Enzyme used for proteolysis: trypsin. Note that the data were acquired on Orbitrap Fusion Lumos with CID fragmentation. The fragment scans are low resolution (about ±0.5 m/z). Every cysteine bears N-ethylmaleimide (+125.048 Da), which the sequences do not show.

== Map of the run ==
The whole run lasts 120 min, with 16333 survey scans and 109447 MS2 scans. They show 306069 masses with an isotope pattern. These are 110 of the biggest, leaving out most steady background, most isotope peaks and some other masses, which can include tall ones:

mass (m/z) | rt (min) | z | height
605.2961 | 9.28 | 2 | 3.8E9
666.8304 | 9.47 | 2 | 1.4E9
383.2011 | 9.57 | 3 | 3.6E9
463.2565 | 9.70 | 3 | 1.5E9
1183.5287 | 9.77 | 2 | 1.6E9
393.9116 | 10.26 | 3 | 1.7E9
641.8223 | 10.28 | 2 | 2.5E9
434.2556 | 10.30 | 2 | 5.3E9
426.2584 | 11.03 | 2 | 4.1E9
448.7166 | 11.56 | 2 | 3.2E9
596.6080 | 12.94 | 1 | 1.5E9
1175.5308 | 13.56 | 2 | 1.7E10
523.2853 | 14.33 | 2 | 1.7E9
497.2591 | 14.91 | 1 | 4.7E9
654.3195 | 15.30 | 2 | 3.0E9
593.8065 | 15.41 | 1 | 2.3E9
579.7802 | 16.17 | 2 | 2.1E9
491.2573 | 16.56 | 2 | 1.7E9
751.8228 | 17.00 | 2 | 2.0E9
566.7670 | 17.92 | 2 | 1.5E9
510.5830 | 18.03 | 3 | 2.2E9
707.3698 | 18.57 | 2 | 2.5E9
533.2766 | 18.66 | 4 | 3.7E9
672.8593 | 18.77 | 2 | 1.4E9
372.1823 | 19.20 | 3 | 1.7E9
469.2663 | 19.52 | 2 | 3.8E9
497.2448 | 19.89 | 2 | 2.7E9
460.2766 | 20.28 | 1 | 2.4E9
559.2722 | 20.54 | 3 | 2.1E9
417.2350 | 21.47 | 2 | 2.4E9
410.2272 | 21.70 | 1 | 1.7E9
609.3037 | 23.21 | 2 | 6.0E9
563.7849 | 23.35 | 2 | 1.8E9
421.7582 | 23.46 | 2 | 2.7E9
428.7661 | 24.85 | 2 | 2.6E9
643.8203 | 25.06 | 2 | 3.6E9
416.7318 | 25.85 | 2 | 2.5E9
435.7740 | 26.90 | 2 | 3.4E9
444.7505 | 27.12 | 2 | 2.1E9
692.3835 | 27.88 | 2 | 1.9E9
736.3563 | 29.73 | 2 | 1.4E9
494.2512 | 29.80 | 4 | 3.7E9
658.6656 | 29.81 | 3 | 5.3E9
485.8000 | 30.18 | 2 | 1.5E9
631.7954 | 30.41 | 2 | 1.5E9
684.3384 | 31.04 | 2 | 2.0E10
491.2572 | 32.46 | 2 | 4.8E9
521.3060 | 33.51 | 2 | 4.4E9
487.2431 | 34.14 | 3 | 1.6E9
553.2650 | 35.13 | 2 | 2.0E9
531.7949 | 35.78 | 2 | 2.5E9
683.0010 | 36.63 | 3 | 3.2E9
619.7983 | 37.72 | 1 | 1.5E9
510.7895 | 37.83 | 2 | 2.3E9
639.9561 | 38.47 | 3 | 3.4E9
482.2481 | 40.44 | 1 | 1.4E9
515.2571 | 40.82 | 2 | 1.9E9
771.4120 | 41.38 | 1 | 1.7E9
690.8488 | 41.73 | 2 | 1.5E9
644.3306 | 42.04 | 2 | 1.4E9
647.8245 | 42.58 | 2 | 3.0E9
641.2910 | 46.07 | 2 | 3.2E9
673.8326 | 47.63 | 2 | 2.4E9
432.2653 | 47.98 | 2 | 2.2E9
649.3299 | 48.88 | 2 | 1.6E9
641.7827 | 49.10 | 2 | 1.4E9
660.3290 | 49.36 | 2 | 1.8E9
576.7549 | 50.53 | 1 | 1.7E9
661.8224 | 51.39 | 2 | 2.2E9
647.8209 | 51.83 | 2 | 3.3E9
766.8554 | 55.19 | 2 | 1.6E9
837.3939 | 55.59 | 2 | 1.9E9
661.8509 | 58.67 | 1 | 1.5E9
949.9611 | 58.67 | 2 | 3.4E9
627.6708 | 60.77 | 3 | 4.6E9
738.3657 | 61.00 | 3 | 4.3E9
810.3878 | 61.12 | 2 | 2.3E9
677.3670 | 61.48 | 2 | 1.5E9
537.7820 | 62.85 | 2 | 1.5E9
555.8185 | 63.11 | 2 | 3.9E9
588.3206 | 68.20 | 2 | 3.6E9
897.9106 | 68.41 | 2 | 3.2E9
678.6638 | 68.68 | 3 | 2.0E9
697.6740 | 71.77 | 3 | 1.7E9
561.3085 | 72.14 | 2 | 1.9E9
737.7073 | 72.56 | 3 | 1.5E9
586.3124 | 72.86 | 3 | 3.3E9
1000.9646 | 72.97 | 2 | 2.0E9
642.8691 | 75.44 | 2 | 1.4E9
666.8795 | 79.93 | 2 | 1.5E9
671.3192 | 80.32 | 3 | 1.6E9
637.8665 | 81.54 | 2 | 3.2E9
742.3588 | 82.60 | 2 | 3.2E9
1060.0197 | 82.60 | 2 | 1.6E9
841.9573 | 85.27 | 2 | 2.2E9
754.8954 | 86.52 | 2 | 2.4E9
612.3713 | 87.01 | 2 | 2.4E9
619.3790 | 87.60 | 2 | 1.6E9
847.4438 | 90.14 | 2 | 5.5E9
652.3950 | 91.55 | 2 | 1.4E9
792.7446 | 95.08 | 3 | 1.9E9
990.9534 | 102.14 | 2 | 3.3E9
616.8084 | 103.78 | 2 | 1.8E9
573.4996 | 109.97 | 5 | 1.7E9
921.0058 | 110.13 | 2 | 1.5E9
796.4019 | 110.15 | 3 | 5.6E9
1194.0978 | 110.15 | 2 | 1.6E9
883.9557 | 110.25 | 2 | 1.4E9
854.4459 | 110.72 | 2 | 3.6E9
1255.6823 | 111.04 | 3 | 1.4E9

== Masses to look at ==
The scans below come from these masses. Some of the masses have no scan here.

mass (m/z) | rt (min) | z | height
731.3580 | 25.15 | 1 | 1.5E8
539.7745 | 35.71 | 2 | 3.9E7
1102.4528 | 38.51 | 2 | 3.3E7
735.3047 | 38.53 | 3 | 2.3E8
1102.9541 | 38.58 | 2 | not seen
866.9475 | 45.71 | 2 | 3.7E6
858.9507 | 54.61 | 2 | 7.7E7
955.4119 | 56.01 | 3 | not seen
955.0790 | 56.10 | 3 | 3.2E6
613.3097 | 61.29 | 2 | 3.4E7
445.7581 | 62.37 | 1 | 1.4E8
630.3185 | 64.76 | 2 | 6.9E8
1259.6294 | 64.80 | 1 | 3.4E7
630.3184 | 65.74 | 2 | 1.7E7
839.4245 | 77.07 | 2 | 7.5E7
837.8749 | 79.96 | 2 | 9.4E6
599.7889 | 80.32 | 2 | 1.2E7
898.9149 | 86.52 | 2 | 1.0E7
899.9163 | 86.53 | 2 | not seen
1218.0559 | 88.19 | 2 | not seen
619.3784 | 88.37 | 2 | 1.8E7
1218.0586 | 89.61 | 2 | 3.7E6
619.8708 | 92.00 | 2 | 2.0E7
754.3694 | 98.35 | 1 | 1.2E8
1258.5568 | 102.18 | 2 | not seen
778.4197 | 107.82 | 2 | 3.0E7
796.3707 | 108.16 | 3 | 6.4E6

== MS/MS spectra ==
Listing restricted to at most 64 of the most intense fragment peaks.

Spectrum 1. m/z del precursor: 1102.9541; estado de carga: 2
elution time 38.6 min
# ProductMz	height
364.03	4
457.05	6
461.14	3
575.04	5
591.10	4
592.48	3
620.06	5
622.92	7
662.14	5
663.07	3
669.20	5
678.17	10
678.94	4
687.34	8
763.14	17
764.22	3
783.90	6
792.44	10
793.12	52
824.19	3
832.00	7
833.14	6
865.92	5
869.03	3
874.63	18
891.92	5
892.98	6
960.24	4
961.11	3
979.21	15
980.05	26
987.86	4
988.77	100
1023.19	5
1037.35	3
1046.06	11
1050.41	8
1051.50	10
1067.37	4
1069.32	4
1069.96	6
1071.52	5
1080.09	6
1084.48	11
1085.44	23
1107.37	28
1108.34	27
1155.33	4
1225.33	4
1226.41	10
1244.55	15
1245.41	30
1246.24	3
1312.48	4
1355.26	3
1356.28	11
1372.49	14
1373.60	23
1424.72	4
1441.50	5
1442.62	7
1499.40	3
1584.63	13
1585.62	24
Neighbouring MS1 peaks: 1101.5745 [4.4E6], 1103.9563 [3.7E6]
Labelled peaks:
| m/z | ion |
|---|---|
| 575.04 | y4 |
| 662.14 | y5 |
| 763.14 | y6 |
| 1050.41 | y9 |
| 1107.37 | y10 |
| 1244.55 | y11 |
| 622.92 | y11²⁺ |
| 1372.49 | y12 |
| 1584.63 | y14 |
| 793.12 | y14²⁺ |
| 874.63 | y15²⁺ |
| 988.77 | y16²⁺ |
| 1046.06 | y17²⁺ |
| 457.05 | b3 |
| 620.06 | b4 |
| 960.24 | b7 |
| 1225.33 | b10 |
| 1312.48 | b11 |
| 1441.50 | b12 |
| 1226.41 | y11-H2O |
| 1069.32 | a8 |
| 979.21 | y8 or y16-H2O²⁺ |
| 764.22 | y6 13C |
Candidate: IDCYPDQHGASETSCTAR via the M+1 peak
Certainty: 98%
Other candidates: none

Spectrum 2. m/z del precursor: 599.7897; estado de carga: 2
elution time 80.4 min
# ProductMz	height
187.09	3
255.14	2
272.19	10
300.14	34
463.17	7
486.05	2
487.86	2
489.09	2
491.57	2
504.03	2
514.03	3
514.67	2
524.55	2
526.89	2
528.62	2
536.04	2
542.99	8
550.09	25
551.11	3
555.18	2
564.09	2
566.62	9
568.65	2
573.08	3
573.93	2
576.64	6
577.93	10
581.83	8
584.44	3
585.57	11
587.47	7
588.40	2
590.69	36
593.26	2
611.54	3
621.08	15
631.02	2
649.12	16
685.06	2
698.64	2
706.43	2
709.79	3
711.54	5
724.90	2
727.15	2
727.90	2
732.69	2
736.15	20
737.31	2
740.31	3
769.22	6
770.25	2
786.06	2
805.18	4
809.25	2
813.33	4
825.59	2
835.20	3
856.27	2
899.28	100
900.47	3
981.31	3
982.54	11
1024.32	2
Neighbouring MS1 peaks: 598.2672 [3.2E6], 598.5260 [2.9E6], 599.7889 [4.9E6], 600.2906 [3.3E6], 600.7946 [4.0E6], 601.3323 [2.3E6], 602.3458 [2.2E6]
Labelled peaks:
| m/z | ion |
|---|---|
| 550.09 | y4 |
| 621.08 | y5 |
| 736.15 | y6 |
| 899.28 | y7 |
| 542.99 | y8²⁺ |
| 300.14 | b2 |
| 463.17 | b3 |
| 577.93 | b4 |
| 649.12 | b5 |
| 1024.32 | b8 |
| 631.02 | b5-H2O |
| 272.19 | a2 |
| 590.69 | parent-H2O²⁺ |
| 551.11 | y4 13C |
| 737.31 | y6 13C |
| 900.47 | y7 13C |
Candidate: LWYDAPMFR
Certainty: 99%
Other candidates: none

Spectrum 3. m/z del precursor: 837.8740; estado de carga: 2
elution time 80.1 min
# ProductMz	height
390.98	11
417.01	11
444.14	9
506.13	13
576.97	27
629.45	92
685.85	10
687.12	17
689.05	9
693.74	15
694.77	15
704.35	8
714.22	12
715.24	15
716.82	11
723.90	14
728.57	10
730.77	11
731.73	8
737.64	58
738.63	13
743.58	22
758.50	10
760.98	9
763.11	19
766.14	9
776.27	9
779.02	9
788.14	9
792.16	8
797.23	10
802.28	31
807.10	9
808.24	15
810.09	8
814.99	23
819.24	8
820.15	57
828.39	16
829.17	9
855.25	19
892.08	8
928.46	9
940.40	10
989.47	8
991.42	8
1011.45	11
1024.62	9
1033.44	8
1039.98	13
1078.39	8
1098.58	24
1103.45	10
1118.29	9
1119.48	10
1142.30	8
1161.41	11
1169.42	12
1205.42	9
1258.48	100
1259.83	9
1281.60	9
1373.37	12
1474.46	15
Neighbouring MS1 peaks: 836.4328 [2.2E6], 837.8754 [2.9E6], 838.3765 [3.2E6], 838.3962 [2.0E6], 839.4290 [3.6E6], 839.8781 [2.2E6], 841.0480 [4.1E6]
Labelled peaks:
| m/z | ion |
|---|---|
| 390.98 | y3 |
| 506.13 | y4 |
| 576.97 | y5 |
| 763.11 | y6 |
| 820.15 | y7 |
| 1161.41 | y9 |
| 1258.48 | y10 |
| 629.45 | y10²⁺ |
| 1373.37 | y11 |
| 687.12 | y11²⁺ |
| 1474.46 | y12 |
| 737.64 | y12²⁺ |
| 417.01 | b4 |
| 855.25 | b7 |
| 1169.42 | b10 |
| 714.22 | a6 |
Candidate: SITDPCLGWADSER
Certainty: 99%
Other candidates: none

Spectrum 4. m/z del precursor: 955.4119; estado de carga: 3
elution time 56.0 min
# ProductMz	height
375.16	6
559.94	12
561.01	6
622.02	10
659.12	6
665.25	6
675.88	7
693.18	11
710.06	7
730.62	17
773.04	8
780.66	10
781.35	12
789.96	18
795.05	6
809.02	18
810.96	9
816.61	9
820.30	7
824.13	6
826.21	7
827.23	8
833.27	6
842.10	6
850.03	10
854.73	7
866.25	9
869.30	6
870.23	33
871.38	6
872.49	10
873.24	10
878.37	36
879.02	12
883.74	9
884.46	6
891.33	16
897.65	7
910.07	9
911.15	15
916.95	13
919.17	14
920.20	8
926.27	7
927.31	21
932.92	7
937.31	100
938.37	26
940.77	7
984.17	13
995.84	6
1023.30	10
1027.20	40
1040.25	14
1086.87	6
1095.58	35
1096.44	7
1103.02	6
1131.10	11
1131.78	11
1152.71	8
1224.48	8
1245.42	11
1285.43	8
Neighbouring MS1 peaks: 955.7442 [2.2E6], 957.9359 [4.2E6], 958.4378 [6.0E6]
Labelled peaks:
| m/z | ion |
|---|---|
| 375.16 | y2 |
| 873.24 | y7 |
| 789.96 | y13²⁺ |
| 897.65 | y15²⁺ |
| 1027.20 | y18²⁺ |
| 1095.58 | y19²⁺ |
| 1131.10 | y20²⁺ |
| 816.61 | y21³⁺ |
| 878.37 | y23³⁺ |
| 916.95 | y24³⁺ |
| 1285.43 | b12 |
| 820.30 | b15²⁺ |
| 870.23 | b16²⁺ |
| 927.31 | b17²⁺ |
| 995.84 | b18²⁺ |
| 1103.02 | b20²⁺ |
| 1152.71 | b21²⁺ |
| 1245.42 | b23²⁺ |
Candidate: DDADWAHGDSSQPEQVDHTLVGQCK via the M+1 peak
Certainty: 99%
Other candidates: none

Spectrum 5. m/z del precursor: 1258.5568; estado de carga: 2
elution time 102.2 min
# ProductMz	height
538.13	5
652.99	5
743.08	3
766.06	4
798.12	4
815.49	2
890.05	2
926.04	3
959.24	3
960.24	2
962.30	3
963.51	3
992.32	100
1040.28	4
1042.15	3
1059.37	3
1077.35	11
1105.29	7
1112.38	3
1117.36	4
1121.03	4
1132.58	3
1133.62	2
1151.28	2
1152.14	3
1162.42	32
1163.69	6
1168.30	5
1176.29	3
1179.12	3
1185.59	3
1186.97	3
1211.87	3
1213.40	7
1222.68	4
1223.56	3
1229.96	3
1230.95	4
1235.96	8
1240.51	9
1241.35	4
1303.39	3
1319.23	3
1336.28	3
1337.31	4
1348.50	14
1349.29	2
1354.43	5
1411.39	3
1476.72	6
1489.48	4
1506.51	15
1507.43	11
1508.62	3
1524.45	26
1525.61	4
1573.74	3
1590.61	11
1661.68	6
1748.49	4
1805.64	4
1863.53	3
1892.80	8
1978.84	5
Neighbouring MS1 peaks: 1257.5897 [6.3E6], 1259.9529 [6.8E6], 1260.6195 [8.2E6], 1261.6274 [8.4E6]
Labelled peaks:
| m/z | ion |
|---|---|
| 538.13 | y4 |
| 992.32 | y8 |
| 1105.29 | y9 |
| 1162.42 | y10 |
| 1348.50 | y11 |
| 1476.72 | y12 |
| 1590.61 | y13 |
| 1661.68 | y14 |
| 1805.64 | y16 |
| 1892.80 | y17 |
| 1077.35 | y19²⁺ |
| 1040.28 | b10 |
| 1168.30 | b11 |
| 1354.43 | b12 |
| 1411.39 | b13 |
| 1524.45 | b14 |
| 1978.84 | b18 |
| 1151.28 | b11-NH3 |
| 1337.31 | b12-NH3 |
| 1506.51 | b14-H2O |
| 1525.61 | b14 13C |
Candidate: FESMESGSANQWGLPELDAYER
Certainty: 99%
Other candidates: none

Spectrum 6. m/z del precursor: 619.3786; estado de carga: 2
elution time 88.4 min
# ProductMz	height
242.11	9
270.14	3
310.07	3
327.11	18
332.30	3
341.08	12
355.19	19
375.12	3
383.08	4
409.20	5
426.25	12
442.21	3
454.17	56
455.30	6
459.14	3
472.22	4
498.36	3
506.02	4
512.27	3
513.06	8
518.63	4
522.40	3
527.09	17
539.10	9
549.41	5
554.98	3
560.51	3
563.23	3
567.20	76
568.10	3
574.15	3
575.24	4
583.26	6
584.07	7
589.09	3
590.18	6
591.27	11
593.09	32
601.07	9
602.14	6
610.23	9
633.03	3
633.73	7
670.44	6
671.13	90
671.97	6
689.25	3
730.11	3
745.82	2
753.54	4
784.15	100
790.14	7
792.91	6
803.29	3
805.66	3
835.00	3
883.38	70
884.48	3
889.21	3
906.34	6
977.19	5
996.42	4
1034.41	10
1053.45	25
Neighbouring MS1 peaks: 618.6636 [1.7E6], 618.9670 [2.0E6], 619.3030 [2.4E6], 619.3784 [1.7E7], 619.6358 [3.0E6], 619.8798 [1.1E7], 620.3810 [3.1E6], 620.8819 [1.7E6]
Labelled peaks:
| m/z | ion |
|---|---|
| 574.15 | y5 |
| 671.13 | y6 |
| 784.15 | y7 |
| 883.38 | y8 |
| 996.42 | y9 |
| 1053.45 | y10 |
| 527.09 | y10²⁺ |
| 242.11 | b3 |
| 355.19 | b4 |
| 454.17 | b5 |
| 567.20 | b6 |
| 906.34 | b9 |
| 1034.41 | b10 |
| 327.11 | a4 |
| 426.25 | a5 |
| 610.23 | parent-H2O²⁺ |
| 455.30 | b5 13C |
| 568.10 | b6 13C |
| 671.97 | y6 13C |
| 884.48 | y8 13C |
Candidate: AIGLVLPELQGK
Certainty: 99%
Other candidates: none

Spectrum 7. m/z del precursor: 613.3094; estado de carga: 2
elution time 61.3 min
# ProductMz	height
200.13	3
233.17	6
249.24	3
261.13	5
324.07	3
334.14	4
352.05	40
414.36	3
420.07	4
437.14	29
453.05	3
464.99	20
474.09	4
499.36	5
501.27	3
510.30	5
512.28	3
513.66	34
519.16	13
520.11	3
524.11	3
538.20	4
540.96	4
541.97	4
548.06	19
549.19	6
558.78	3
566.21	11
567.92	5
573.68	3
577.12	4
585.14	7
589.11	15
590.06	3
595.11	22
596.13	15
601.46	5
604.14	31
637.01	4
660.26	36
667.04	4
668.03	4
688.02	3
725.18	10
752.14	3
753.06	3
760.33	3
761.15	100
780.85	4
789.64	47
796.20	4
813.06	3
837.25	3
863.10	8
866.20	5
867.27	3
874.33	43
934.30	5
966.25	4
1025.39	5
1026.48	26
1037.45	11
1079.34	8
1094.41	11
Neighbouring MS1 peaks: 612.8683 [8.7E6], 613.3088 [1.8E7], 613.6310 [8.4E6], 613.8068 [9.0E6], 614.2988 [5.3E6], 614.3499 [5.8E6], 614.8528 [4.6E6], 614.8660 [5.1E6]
Labelled peaks:
| m/z | ion |
|---|---|
| 474.09 | y4 |
| 589.11 | y5 |
| 660.26 | y6 |
| 761.15 | y7 |
| 874.33 | y8 |
| 1037.45 | y9 |
| 519.16 | y9²⁺ |
| 1094.41 | y10 |
| 352.05 | b3 |
| 464.99 | b4 |
| 566.21 | b5 |
| 637.01 | b6 |
| 752.14 | b7 |
| 966.25 | b9 |
| 1079.34 | b10 |
| 548.06 | b5-H2O |
| 324.07 | a3 |
| 437.14 | a4 |
| 604.14 | parent-H2O²⁺ |
| 549.19 | b5-H2O 13C |
| 590.06 | y5 13C |
Candidate: MGYITADDVLK
Certainty: 99%
Other candidates: none

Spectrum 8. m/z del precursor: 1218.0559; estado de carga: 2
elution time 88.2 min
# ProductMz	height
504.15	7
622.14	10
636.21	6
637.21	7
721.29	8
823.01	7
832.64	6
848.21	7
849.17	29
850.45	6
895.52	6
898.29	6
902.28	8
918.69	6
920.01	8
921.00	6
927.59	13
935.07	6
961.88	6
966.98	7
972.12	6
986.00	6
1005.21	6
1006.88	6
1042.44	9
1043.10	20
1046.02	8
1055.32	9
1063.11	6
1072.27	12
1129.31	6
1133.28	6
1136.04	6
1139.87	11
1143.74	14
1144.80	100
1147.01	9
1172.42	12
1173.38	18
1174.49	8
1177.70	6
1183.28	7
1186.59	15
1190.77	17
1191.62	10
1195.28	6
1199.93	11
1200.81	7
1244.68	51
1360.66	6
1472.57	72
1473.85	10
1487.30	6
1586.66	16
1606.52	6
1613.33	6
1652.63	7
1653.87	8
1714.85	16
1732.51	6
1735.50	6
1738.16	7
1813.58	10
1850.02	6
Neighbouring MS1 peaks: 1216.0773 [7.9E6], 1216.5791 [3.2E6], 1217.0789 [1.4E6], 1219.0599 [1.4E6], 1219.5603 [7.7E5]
Labelled peaks:
| m/z | ion |
|---|---|
| 504.15 | y4 |
| 1244.68 | y11 |
| 1472.57 | y12 |
| 1714.85 | y14 |
| 721.29 | b7 |
| 850.45 | b8 |
| 1473.85 | b13 |
| 1586.66 | b14 |
| 1173.38 | b10-H2O |
| 849.17 | y14-H2O²⁺ or y7 |
Candidate: YQAGATEEICPANISEEISER
Certainty: 90%
Other candidates: none

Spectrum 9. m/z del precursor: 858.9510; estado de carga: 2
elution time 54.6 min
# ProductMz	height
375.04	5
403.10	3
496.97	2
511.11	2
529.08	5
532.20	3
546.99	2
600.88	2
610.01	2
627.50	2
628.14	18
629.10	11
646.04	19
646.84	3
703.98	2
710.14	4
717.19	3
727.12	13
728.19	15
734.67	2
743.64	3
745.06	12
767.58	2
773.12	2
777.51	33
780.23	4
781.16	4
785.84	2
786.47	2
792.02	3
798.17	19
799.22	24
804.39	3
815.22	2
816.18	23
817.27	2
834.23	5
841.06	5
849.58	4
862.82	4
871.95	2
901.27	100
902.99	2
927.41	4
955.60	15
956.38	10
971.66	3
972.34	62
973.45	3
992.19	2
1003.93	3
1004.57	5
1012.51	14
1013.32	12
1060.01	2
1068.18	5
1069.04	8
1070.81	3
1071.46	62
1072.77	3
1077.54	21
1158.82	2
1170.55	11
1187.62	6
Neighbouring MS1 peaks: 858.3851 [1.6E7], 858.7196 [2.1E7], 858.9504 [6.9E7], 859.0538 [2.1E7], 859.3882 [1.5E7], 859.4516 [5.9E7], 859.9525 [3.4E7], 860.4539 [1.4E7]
Labelled peaks:
| m/z | ion |
|---|---|
| 804.39 | y8 |
| 901.27 | y9 |
| 972.34 | y10 |
| 1071.46 | y11 |
| 1170.55 | y12 |
| 546.99 | b5 |
| 646.04 | b6 |
| 745.06 | b7 |
| 816.18 | b8 |
| 529.08 | b5-H2O |
| 628.14 | b6-H2O |
| 727.12 | b7-H2O |
| 728.19 | b7-NH3 |
| 798.17 | b8-H2O |
| 799.22 | b8-NH3 |
| 717.19 | a7 |
| 646.84 | b6 13C |
| 817.27 | b8 13C |
| 973.45 | y10 13C |
Candidate: VMTNTVVAPGSDSAVLR
Certainty: 90%
Other candidates: none

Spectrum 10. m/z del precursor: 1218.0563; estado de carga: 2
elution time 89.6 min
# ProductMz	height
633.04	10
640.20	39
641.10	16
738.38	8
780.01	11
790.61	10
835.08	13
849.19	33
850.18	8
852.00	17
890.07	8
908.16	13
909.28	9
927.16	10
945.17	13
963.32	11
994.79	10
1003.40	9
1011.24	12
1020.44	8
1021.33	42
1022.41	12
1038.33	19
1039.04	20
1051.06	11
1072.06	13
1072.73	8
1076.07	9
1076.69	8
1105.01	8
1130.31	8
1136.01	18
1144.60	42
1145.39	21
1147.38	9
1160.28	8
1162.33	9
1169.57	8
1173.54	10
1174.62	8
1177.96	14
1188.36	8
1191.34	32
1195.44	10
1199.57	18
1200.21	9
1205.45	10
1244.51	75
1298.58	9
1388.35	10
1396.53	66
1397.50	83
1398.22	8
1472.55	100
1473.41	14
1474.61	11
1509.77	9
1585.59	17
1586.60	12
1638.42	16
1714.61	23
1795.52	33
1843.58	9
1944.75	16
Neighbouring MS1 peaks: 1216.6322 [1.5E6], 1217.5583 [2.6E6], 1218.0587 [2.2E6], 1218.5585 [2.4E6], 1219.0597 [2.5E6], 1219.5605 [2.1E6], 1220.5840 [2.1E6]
Same precursor as scan 8. Shared peaks include scan 8's b8, b14, y11, y12 and y14.
Labelled peaks:
| m/z | ion |
|---|---|
| 633.04 | y5 |
| 849.19 | y7 |
| 1147.38 | y10 |
| 1244.51 | y11 |
| 1472.55 | y12 |
| 1585.59 | y13 |
| 1714.61 | y14 |
| 1843.58 | y15 |
| 1944.75 | y16 |
| 1072.73 | y19²⁺ |
| 850.18 | b8 |
| 963.32 | b9 |
| 1191.34 | b10 |
| 1586.60 | b14 |
| 1130.31 | y10-NH3 |
Candidate: YQAGATEEICPANISEEISER
Certainty: 99%
Other candidates: none

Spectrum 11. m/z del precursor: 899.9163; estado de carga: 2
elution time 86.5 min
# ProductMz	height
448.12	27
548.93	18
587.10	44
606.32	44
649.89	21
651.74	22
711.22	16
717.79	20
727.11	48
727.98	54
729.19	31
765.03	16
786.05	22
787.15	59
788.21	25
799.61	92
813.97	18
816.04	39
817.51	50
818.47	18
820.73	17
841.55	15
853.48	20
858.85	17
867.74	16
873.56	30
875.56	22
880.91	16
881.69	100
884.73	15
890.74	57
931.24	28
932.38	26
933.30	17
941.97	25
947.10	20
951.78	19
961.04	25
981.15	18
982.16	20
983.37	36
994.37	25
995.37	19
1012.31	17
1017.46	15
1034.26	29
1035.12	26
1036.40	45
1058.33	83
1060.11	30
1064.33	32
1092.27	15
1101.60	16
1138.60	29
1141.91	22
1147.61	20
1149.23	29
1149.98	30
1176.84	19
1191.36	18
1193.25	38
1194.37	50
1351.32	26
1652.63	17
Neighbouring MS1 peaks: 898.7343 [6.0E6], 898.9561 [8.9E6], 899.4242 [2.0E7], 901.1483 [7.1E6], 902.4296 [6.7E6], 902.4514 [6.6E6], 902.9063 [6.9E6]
Labelled peaks:
| m/z | ion |
|---|---|
| 448.12 | y4 |
| 548.93 | y5 |
| 606.32 | y6 |
| 816.04 | y8 |
| 931.24 | y9 |
| 1147.61 | y11 |
| 841.55 | y15²⁺ |
| 649.89 | b5 |
| 765.03 | b6 |
| 981.15 | b8 |
| 1191.36 | b10 |
| 890.74 | parent-NH3²⁺ |
Candidate: DYEELDTDPIGTGPFK via the M+2 peak
Certainty: 99%
Other candidates: none

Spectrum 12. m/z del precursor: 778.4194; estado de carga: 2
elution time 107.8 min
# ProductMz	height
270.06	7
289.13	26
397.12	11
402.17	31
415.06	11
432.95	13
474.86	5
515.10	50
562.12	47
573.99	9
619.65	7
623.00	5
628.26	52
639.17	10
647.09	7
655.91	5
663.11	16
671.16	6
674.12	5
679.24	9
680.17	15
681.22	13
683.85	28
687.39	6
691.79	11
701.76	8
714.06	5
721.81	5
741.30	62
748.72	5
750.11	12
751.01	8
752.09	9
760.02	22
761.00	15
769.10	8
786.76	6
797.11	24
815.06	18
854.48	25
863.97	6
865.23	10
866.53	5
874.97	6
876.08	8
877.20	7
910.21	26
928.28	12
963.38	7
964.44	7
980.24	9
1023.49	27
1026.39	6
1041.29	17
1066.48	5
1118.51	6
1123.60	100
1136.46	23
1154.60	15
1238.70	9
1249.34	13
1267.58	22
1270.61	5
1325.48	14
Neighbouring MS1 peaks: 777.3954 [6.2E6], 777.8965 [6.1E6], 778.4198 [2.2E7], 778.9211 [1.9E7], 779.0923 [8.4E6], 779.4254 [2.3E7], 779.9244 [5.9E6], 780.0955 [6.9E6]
Labelled peaks:
| m/z | ion |
|---|---|
| 289.13 | y3 |
| 402.17 | y4 |
| 515.10 | y5 |
| 628.26 | y6 |
| 741.30 | y7 |
| 854.48 | y8 |
| 1026.39 | y10 |
| 1123.60 | y11 |
| 562.12 | y11²⁺ |
| 1238.70 | y12 |
| 619.65 | y12²⁺ |
| 1325.48 | y13 |
| 714.06 | y14²⁺ |
| 432.95 | b4 |
| 815.06 | b8 |
| 928.28 | b9 |
| 1041.29 | b10 |
| 1154.60 | b11 |
| 1267.58 | b12 |
| 415.06 | b4-H2O |
| 797.11 | b8-H2O |
| 910.21 | b9-H2O |
| 1023.49 | b10-H2O |
| 1136.46 | b11-H2O |
| 674.12 | a7 |
Candidate: ETSDPGDIIILLGGR
Certainty: 99%
Other candidates: none

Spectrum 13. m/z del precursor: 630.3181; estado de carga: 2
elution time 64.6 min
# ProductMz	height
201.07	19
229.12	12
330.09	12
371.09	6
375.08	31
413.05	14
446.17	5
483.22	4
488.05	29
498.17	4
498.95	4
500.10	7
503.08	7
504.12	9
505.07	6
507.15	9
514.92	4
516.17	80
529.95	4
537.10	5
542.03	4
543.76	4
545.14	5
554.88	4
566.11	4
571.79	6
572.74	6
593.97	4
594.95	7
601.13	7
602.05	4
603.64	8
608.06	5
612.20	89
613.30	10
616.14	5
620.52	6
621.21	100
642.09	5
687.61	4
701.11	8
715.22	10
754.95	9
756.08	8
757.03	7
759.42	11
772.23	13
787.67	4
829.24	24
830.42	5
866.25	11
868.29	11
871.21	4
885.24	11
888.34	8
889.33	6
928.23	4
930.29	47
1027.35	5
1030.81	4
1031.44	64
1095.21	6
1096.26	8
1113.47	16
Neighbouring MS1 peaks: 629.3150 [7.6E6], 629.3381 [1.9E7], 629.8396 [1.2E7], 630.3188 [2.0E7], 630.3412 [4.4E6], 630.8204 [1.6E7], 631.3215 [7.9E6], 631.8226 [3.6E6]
Labelled peaks:
| m/z | ion |
|---|---|
| 375.08 | y2 |
| 488.05 | y3 |
| 601.13 | y4 |
| 715.22 | y5 |
| 829.24 | y6 |
| 930.29 | y7 |
| 1031.44 | y8 |
| 516.17 | y8²⁺ |
| 572.74 | y9²⁺ |
| 229.12 | b2 |
| 330.09 | b3 |
| 545.14 | b5 |
| 772.23 | b7 |
| 885.24 | b8 |
| 1113.47 | b9 |
| 507.15 | y8-H2O²⁺ |
| 413.05 | b4-H2O |
| 642.09 | b6-NH3 |
| 868.29 | b8-NH3 |
| 1096.26 | b9-NH3 |
| 201.07 | a2 |
| 621.21 | parent-H2O²⁺ |
| 830.42 | y6 13C |
Candidate: DLTTNNILCK
Certainty: 99%
Other candidates: none

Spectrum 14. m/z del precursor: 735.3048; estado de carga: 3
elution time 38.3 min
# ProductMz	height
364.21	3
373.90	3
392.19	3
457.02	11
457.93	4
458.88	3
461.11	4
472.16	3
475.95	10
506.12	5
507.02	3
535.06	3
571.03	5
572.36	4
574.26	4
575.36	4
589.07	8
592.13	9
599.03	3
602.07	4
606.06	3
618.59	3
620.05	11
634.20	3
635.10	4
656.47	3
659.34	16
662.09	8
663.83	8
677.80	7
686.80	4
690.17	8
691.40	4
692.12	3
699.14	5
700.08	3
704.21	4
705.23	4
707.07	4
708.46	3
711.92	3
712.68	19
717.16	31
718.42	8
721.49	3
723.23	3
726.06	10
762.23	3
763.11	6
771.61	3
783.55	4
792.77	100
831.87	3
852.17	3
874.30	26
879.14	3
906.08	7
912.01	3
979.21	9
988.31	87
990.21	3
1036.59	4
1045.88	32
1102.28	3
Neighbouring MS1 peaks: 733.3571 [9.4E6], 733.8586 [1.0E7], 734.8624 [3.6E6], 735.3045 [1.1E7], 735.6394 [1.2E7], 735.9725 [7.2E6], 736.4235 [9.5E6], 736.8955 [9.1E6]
Labelled peaks:
| m/z | ion |
|---|---|
| 662.09 | y5 |
| 979.21 | y8 |
| 686.80 | y12²⁺ |
| 792.77 | y14²⁺ |
| 874.30 | y15²⁺ |
| 988.31 | y16²⁺ |
| 659.34 | y16³⁺ |
| 1045.88 | y17²⁺ |
| 457.02 | b3 |
| 620.05 | b4 |
| 717.16 | b5 |
| 771.61 | b13²⁺ |
| 602.07 | b4-H2O |
| 699.14 | b5-H2O |
| 592.13 | a4 |
| 712.68 | b12-NH3²⁺ or b12-H2O²⁺ |
| 457.93 | b3 13C |
Candidate: IDCYPDQHGASETSCTAR
Certainty: 99%
Other candidates: none

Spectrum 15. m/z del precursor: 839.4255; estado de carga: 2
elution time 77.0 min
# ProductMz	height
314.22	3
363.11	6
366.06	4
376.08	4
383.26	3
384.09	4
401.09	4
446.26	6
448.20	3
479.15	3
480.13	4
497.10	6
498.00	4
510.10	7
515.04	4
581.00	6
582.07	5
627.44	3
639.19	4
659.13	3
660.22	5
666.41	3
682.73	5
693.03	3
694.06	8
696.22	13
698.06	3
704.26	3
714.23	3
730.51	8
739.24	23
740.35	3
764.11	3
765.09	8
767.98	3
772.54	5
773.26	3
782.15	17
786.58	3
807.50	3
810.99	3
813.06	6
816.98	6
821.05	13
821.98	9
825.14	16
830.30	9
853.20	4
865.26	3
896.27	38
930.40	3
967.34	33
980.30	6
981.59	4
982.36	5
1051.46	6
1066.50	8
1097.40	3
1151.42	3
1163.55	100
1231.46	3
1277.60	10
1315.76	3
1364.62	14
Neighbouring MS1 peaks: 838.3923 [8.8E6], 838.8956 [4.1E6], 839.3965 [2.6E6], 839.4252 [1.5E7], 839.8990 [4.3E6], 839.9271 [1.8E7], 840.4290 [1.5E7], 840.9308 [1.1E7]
Labelled peaks:
| m/z | ion |
|---|---|
| 363.11 | y3 |
| 510.10 | y4 |
| 696.22 | y6 |
| 825.14 | y7 |
| 896.27 | y8 |
| 967.34 | y9 |
| 1066.50 | y10 |
| 1163.55 | y11 |
| 1277.60 | y12 |
| 1364.62 | y13 |
| 682.73 | y13²⁺ |
| 739.24 | y14²⁺ |
| 314.22 | b3 |
| 401.09 | b4 |
| 515.04 | b5 |
| 782.15 | b8 |
| 982.36 | b10 |
| 1097.40 | b11 |
| 730.51 | y14-H2O²⁺ |
| 383.26 | b4-H2O |
| 497.10 | b5-H2O |
| 694.06 | b7-NH3 |
| 1151.42 | b12-NH3 |
| 830.30 | parent-H2O²⁺ |
Candidate: SLISNPVAAEDAFTSR
Certainty: 99%
Other candidates: none

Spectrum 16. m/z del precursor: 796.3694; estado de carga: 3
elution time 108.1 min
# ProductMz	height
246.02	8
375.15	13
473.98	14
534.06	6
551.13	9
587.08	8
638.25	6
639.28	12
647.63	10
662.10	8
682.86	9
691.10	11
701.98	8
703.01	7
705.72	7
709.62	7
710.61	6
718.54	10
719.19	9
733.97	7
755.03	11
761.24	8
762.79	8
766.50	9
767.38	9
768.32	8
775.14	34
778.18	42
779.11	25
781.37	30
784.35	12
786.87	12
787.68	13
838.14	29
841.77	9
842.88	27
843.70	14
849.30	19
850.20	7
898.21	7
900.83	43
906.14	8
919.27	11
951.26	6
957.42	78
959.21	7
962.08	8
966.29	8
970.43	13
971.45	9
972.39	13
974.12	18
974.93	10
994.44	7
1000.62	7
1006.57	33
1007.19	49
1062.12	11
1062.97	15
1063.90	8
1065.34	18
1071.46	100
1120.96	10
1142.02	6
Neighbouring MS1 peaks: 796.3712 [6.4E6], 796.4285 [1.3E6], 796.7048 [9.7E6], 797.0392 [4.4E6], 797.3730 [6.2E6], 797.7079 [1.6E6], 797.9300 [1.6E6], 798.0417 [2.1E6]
Labelled peaks:
| m/z | ion |
|---|---|
| 691.10 | y5 |
| 838.14 | y6 |
| 951.26 | y7 |
| 900.83 | y15²⁺ |
| 957.42 | y16²⁺ |
| 1007.19 | y17²⁺ |
| 1071.46 | y18²⁺ |
| 246.02 | b2 |
| 375.15 | b3 |
| 473.98 | b4 |
| 587.08 | b5 |
| 701.98 | b6 |
| 719.19 | b13²⁺ |
| 775.14 | b14²⁺ |
| 849.30 | b15²⁺ |
| 906.14 | b16²⁺ |
| 1120.96 | b19²⁺ |
| 709.62 | b13-H2O²⁺ |
| 662.10 | y11²⁺ or b12²⁺ |
| 1065.34 | y8 or b9 |
Candidate: NMEVLDPEHSGINLFDENWK
Certainty: 99%
Other candidates: none

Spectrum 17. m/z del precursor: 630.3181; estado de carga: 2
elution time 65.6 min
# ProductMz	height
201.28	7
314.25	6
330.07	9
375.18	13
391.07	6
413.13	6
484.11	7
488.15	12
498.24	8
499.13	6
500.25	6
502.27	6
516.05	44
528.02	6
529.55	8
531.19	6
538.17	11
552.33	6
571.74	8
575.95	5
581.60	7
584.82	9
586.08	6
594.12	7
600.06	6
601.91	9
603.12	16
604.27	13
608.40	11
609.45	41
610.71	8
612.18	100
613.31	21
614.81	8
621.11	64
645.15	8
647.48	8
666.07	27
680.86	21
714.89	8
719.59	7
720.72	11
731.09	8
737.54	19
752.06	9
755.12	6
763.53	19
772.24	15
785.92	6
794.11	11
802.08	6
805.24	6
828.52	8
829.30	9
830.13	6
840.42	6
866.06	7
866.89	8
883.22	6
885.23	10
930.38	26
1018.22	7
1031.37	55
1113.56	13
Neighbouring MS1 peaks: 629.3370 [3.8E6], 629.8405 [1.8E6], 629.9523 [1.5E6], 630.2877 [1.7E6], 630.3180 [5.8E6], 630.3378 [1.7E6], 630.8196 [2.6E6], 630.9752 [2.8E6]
The same precursor as scan 13. Shared peaks include that scan's b8, b9, y2, y3, y6, y7, y8 and y8²⁺.
Labelled peaks:
| m/z | ion |
|---|---|
| 375.18 | y2 |
| 488.15 | y3 |
| 829.30 | y6 |
| 930.38 | y7 |
| 1031.37 | y8 |
| 516.05 | y8²⁺ |
| 330.07 | b3 |
| 772.24 | b7 |
| 885.23 | b8 |
| 1113.56 | b9 |
| 413.13 | b4-H2O |
| 528.02 | b5-NH3 |
| 755.12 | b7-NH3 |
| 621.11 | parent-H2O²⁺ |
| 830.13 | y6 13C |
Candidate: DLTTNNILCK
Certainty: 99%
Other candidates: none

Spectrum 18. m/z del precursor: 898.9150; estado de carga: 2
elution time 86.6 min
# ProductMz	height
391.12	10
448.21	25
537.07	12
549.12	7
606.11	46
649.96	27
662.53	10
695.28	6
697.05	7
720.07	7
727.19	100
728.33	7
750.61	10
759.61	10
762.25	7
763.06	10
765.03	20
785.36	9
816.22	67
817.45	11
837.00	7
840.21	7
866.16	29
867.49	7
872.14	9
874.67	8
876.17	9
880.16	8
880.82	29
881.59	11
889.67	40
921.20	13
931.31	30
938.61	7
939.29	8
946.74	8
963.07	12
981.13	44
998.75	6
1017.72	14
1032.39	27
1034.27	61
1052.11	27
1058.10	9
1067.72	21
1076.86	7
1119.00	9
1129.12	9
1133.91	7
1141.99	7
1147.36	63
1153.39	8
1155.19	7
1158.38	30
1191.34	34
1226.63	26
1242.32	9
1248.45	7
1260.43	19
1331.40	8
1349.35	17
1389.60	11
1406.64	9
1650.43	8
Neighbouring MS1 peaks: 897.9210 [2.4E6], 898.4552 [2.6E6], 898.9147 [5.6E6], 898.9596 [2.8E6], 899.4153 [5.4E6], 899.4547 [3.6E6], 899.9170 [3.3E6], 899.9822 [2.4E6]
Labelled peaks:
| m/z | ion |
|---|---|
| 391.12 | y3 |
| 448.21 | y4 |
| 549.12 | y5 |
| 606.11 | y6 |
| 816.22 | y8 |
| 931.31 | y9 |
| 1032.39 | y10 |
| 1147.36 | y11 |
| 1260.43 | y12 |
| 1389.60 | y13 |
| 695.28 | y13²⁺ |
| 759.61 | y14²⁺ |
| 537.07 | b4 |
| 649.96 | b5 |
| 765.03 | b6 |
| 866.16 | b7 |
| 981.13 | b8 |
| 1191.34 | b10 |
| 1248.45 | b11 |
| 1349.35 | b12 |
| 1650.43 | b15 |
| 963.07 | b8-H2O |
| 1331.40 | b12-H2O |
| 889.67 | parent-H2O²⁺ |
Candidate: DYEELDTDPIGTGPFK
Certainty: 99%
Other candidates: none

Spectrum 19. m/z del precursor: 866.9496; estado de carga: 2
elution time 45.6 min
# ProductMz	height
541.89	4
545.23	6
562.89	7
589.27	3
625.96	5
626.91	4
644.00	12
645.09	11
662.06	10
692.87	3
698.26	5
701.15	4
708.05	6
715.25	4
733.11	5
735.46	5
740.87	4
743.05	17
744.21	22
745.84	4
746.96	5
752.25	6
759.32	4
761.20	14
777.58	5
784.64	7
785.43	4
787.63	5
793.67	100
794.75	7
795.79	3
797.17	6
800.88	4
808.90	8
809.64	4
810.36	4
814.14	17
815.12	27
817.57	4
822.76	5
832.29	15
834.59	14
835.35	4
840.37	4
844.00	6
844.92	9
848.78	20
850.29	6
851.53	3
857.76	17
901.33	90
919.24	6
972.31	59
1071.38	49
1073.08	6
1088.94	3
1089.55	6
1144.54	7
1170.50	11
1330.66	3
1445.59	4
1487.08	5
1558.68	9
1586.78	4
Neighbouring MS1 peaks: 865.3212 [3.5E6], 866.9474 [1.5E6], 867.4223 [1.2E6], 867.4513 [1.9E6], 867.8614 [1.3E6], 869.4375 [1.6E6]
Against scan 9, the neutral mass is about 16.00 Da heavier. Recurring here: scan 9's y9, y10, y11 and y12. Shifted by that mass: that scan's b6 to 662.06, b7 to 761.20, b8 to 832.29.
Labelled peaks:
| m/z | ion |
|---|---|
| 545.23 | y5 |
| 901.33 | y9 |
| 972.31 | y10 |
| 1071.38 | y11 |
| 1170.50 | y12 |
| 662.06 | b6 |
| 761.20 | b7 |
| 832.29 | b8 |
| 1445.59 | b15 |
| 1558.68 | b16 |
| 744.21 | b7-NH3 |
| 814.14 | b8-H2O |
| 857.76 | parent-H2O²⁺ |
Candidate: VM[Oxidation]TNTVVAPGSDSAVLR
Certainty: 99%
Other candidates: none

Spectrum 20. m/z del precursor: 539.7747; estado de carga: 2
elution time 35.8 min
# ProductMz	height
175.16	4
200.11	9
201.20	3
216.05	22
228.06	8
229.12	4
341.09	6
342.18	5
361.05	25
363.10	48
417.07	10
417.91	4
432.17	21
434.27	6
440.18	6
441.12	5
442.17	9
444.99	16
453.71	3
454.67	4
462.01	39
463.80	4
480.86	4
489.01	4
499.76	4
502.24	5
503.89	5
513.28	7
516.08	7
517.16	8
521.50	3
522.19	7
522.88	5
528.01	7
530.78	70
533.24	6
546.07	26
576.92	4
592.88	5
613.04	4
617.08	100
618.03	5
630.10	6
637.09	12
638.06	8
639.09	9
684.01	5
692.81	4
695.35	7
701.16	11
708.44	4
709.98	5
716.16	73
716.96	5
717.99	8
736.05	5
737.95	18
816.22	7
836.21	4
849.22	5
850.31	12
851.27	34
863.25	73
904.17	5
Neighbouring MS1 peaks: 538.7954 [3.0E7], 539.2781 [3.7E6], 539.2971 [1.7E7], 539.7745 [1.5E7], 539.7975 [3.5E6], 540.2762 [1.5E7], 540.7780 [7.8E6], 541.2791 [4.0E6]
Labelled peaks:
| m/z | ion |
|---|---|
| 361.05 | y2 |
| 546.07 | y4 |
| 716.16 | y6 |
| 363.10 | b4 |
| 533.24 | b6 |
| 904.17 | b9 |
| 701.16 | b8-NH3 |
| 530.78 | parent-H2O²⁺ |
| 716.96 | y6 13C |
Candidate: FGASAVQGWR
Certainty: 45%
Other candidates: anything else - 55%

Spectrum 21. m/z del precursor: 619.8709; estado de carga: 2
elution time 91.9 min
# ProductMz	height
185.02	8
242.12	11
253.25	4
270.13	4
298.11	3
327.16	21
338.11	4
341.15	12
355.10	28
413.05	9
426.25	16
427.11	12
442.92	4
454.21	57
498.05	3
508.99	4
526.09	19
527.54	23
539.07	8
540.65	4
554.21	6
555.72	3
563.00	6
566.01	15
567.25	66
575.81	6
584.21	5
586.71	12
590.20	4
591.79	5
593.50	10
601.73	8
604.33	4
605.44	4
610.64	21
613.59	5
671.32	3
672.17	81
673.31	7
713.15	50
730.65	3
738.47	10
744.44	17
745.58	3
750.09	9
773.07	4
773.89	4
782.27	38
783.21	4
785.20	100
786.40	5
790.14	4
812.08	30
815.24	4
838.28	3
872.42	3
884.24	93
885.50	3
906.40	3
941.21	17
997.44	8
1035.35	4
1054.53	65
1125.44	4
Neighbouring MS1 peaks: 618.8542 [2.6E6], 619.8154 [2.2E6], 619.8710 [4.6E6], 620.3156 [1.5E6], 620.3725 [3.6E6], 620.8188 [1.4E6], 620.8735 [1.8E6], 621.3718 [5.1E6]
Relative to scan 6, the neutral mass is about 0.98 Da heavier. Shared peaks include scan 6's b3, b4, b5, b6, b9 and y10²⁺.
Labelled peaks:
| m/z | ion |
|---|---|
| 672.17 | y6 |
| 785.20 | y7 |
| 884.24 | y8 |
| 997.44 | y9 |
| 1054.53 | y10 |
| 527.54 | y10²⁺ |
| 584.21 | y11²⁺ |
| 185.02 | b2 |
| 242.12 | b3 |
| 355.10 | b4 |
| 454.21 | b5 |
| 567.25 | b6 |
| 906.40 | b9 |
| 1035.35 | b10 |
| 338.11 | b4-NH3 |
| 327.16 | a4 |
| 426.25 | a5 |
| 610.64 | parent-H2O²⁺ |
| 673.31 | y6 13C |
| 786.40 | y7 13C |
Candidate: AIGLVLPELQ[Deamidated]GK
Certainty: 98%
Other candidates: none

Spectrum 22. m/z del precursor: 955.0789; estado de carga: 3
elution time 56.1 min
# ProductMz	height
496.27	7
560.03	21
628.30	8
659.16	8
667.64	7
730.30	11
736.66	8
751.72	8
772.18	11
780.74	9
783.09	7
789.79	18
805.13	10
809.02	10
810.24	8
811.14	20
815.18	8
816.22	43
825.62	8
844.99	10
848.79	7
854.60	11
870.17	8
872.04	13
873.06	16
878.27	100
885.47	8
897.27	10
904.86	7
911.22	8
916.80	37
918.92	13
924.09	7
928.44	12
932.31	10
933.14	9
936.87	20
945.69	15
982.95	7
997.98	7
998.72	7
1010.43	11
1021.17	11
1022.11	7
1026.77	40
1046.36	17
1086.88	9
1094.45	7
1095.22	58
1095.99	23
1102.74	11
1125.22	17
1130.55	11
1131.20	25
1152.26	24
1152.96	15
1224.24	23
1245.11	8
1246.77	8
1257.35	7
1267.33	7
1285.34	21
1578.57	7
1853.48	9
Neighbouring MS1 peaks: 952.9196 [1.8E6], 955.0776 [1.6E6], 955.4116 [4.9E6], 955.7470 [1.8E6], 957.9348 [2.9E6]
Labelled peaks:
| m/z | ion |
|---|---|
| 560.03 | y4 |
| 659.16 | y5 |
| 772.18 | y6 |
| 873.06 | y7 |
| 1010.43 | y8 |
| 1125.22 | y9 |
| 1578.57 | y13 |
| 789.79 | y13²⁺ |
| 897.27 | y15²⁺ |
| 998.72 | y17²⁺ |
| 1026.77 | y18²⁺ |
| 1095.22 | y19²⁺ |
| 1131.20 | y20²⁺ |
| 816.22 | y21³⁺ |
| 854.60 | y22³⁺ |
| 878.27 | y23³⁺ |
| 916.80 | y24³⁺ |
| 811.14 | b7 |
| 982.95 | b9 |
| 1285.34 | b12 |
| 870.17 | b16²⁺ |
| 1853.48 | b17 |
| 1046.36 | b19²⁺ |
| 1102.74 | b20²⁺ |
| 1152.26 | b21²⁺ |
| 1245.11 | b23²⁺ |
| 780.74 | y13-H2O²⁺ |
| 1267.33 | b12-H2O |
| 783.09 | a7 |
| 1224.24 | y10 or y21²⁺ |
Candidate: DDADWAHGDSSQPEQVDHTLVGQCK
Certainty: 99%
Other candidates: none

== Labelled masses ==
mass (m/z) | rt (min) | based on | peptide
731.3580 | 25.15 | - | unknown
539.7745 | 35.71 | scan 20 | FGASAVQGWR (only a guess)
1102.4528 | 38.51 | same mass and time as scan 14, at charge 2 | IDCYPDQHGASETSCTAR
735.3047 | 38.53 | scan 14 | IDCYPDQHGASETSCTAR
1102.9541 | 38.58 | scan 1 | IDCYPDQHGASETSCTAR via the M+1 peak
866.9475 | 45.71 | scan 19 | VM[Oxidation]TNTVVAPGSDSAVLR
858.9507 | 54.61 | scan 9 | VMTNTVVAPGSDSAVLR
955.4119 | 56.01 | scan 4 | DDADWAHGDSSQPEQVDHTLVGQCK via the M+1 peak
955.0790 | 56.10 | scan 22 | DDADWAHGDSSQPEQVDHTLVGQCK
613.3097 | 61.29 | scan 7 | MGYITADDVLK
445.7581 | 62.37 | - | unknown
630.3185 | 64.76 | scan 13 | DLTTNNILCK
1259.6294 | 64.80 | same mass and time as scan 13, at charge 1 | DLTTNNILCK
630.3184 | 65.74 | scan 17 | DLTTNNILCK
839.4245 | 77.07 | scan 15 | SLISNPVAAEDAFTSR
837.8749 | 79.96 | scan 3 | SITDPCLGWADSER
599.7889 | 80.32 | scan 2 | LWYDAPMFR
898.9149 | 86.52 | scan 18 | DYEELDTDPIGTGPFK
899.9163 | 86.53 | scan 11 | DYEELDTDPIGTGPFK via the M+2 peak
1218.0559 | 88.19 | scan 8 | YQAGATEEICPANISEEISER
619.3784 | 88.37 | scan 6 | AIGLVLPELQGK
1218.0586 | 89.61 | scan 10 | YQAGATEEICPANISEEISER
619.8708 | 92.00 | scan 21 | AIGLVLPELQ[Deamidated]GK
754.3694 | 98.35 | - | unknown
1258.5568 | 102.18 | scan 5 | FESMESGSANQWGLPELDAYER
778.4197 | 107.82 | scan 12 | ETSDPGDIIILLGGR
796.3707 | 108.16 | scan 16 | NMEVLDPEHSGINLFDENWK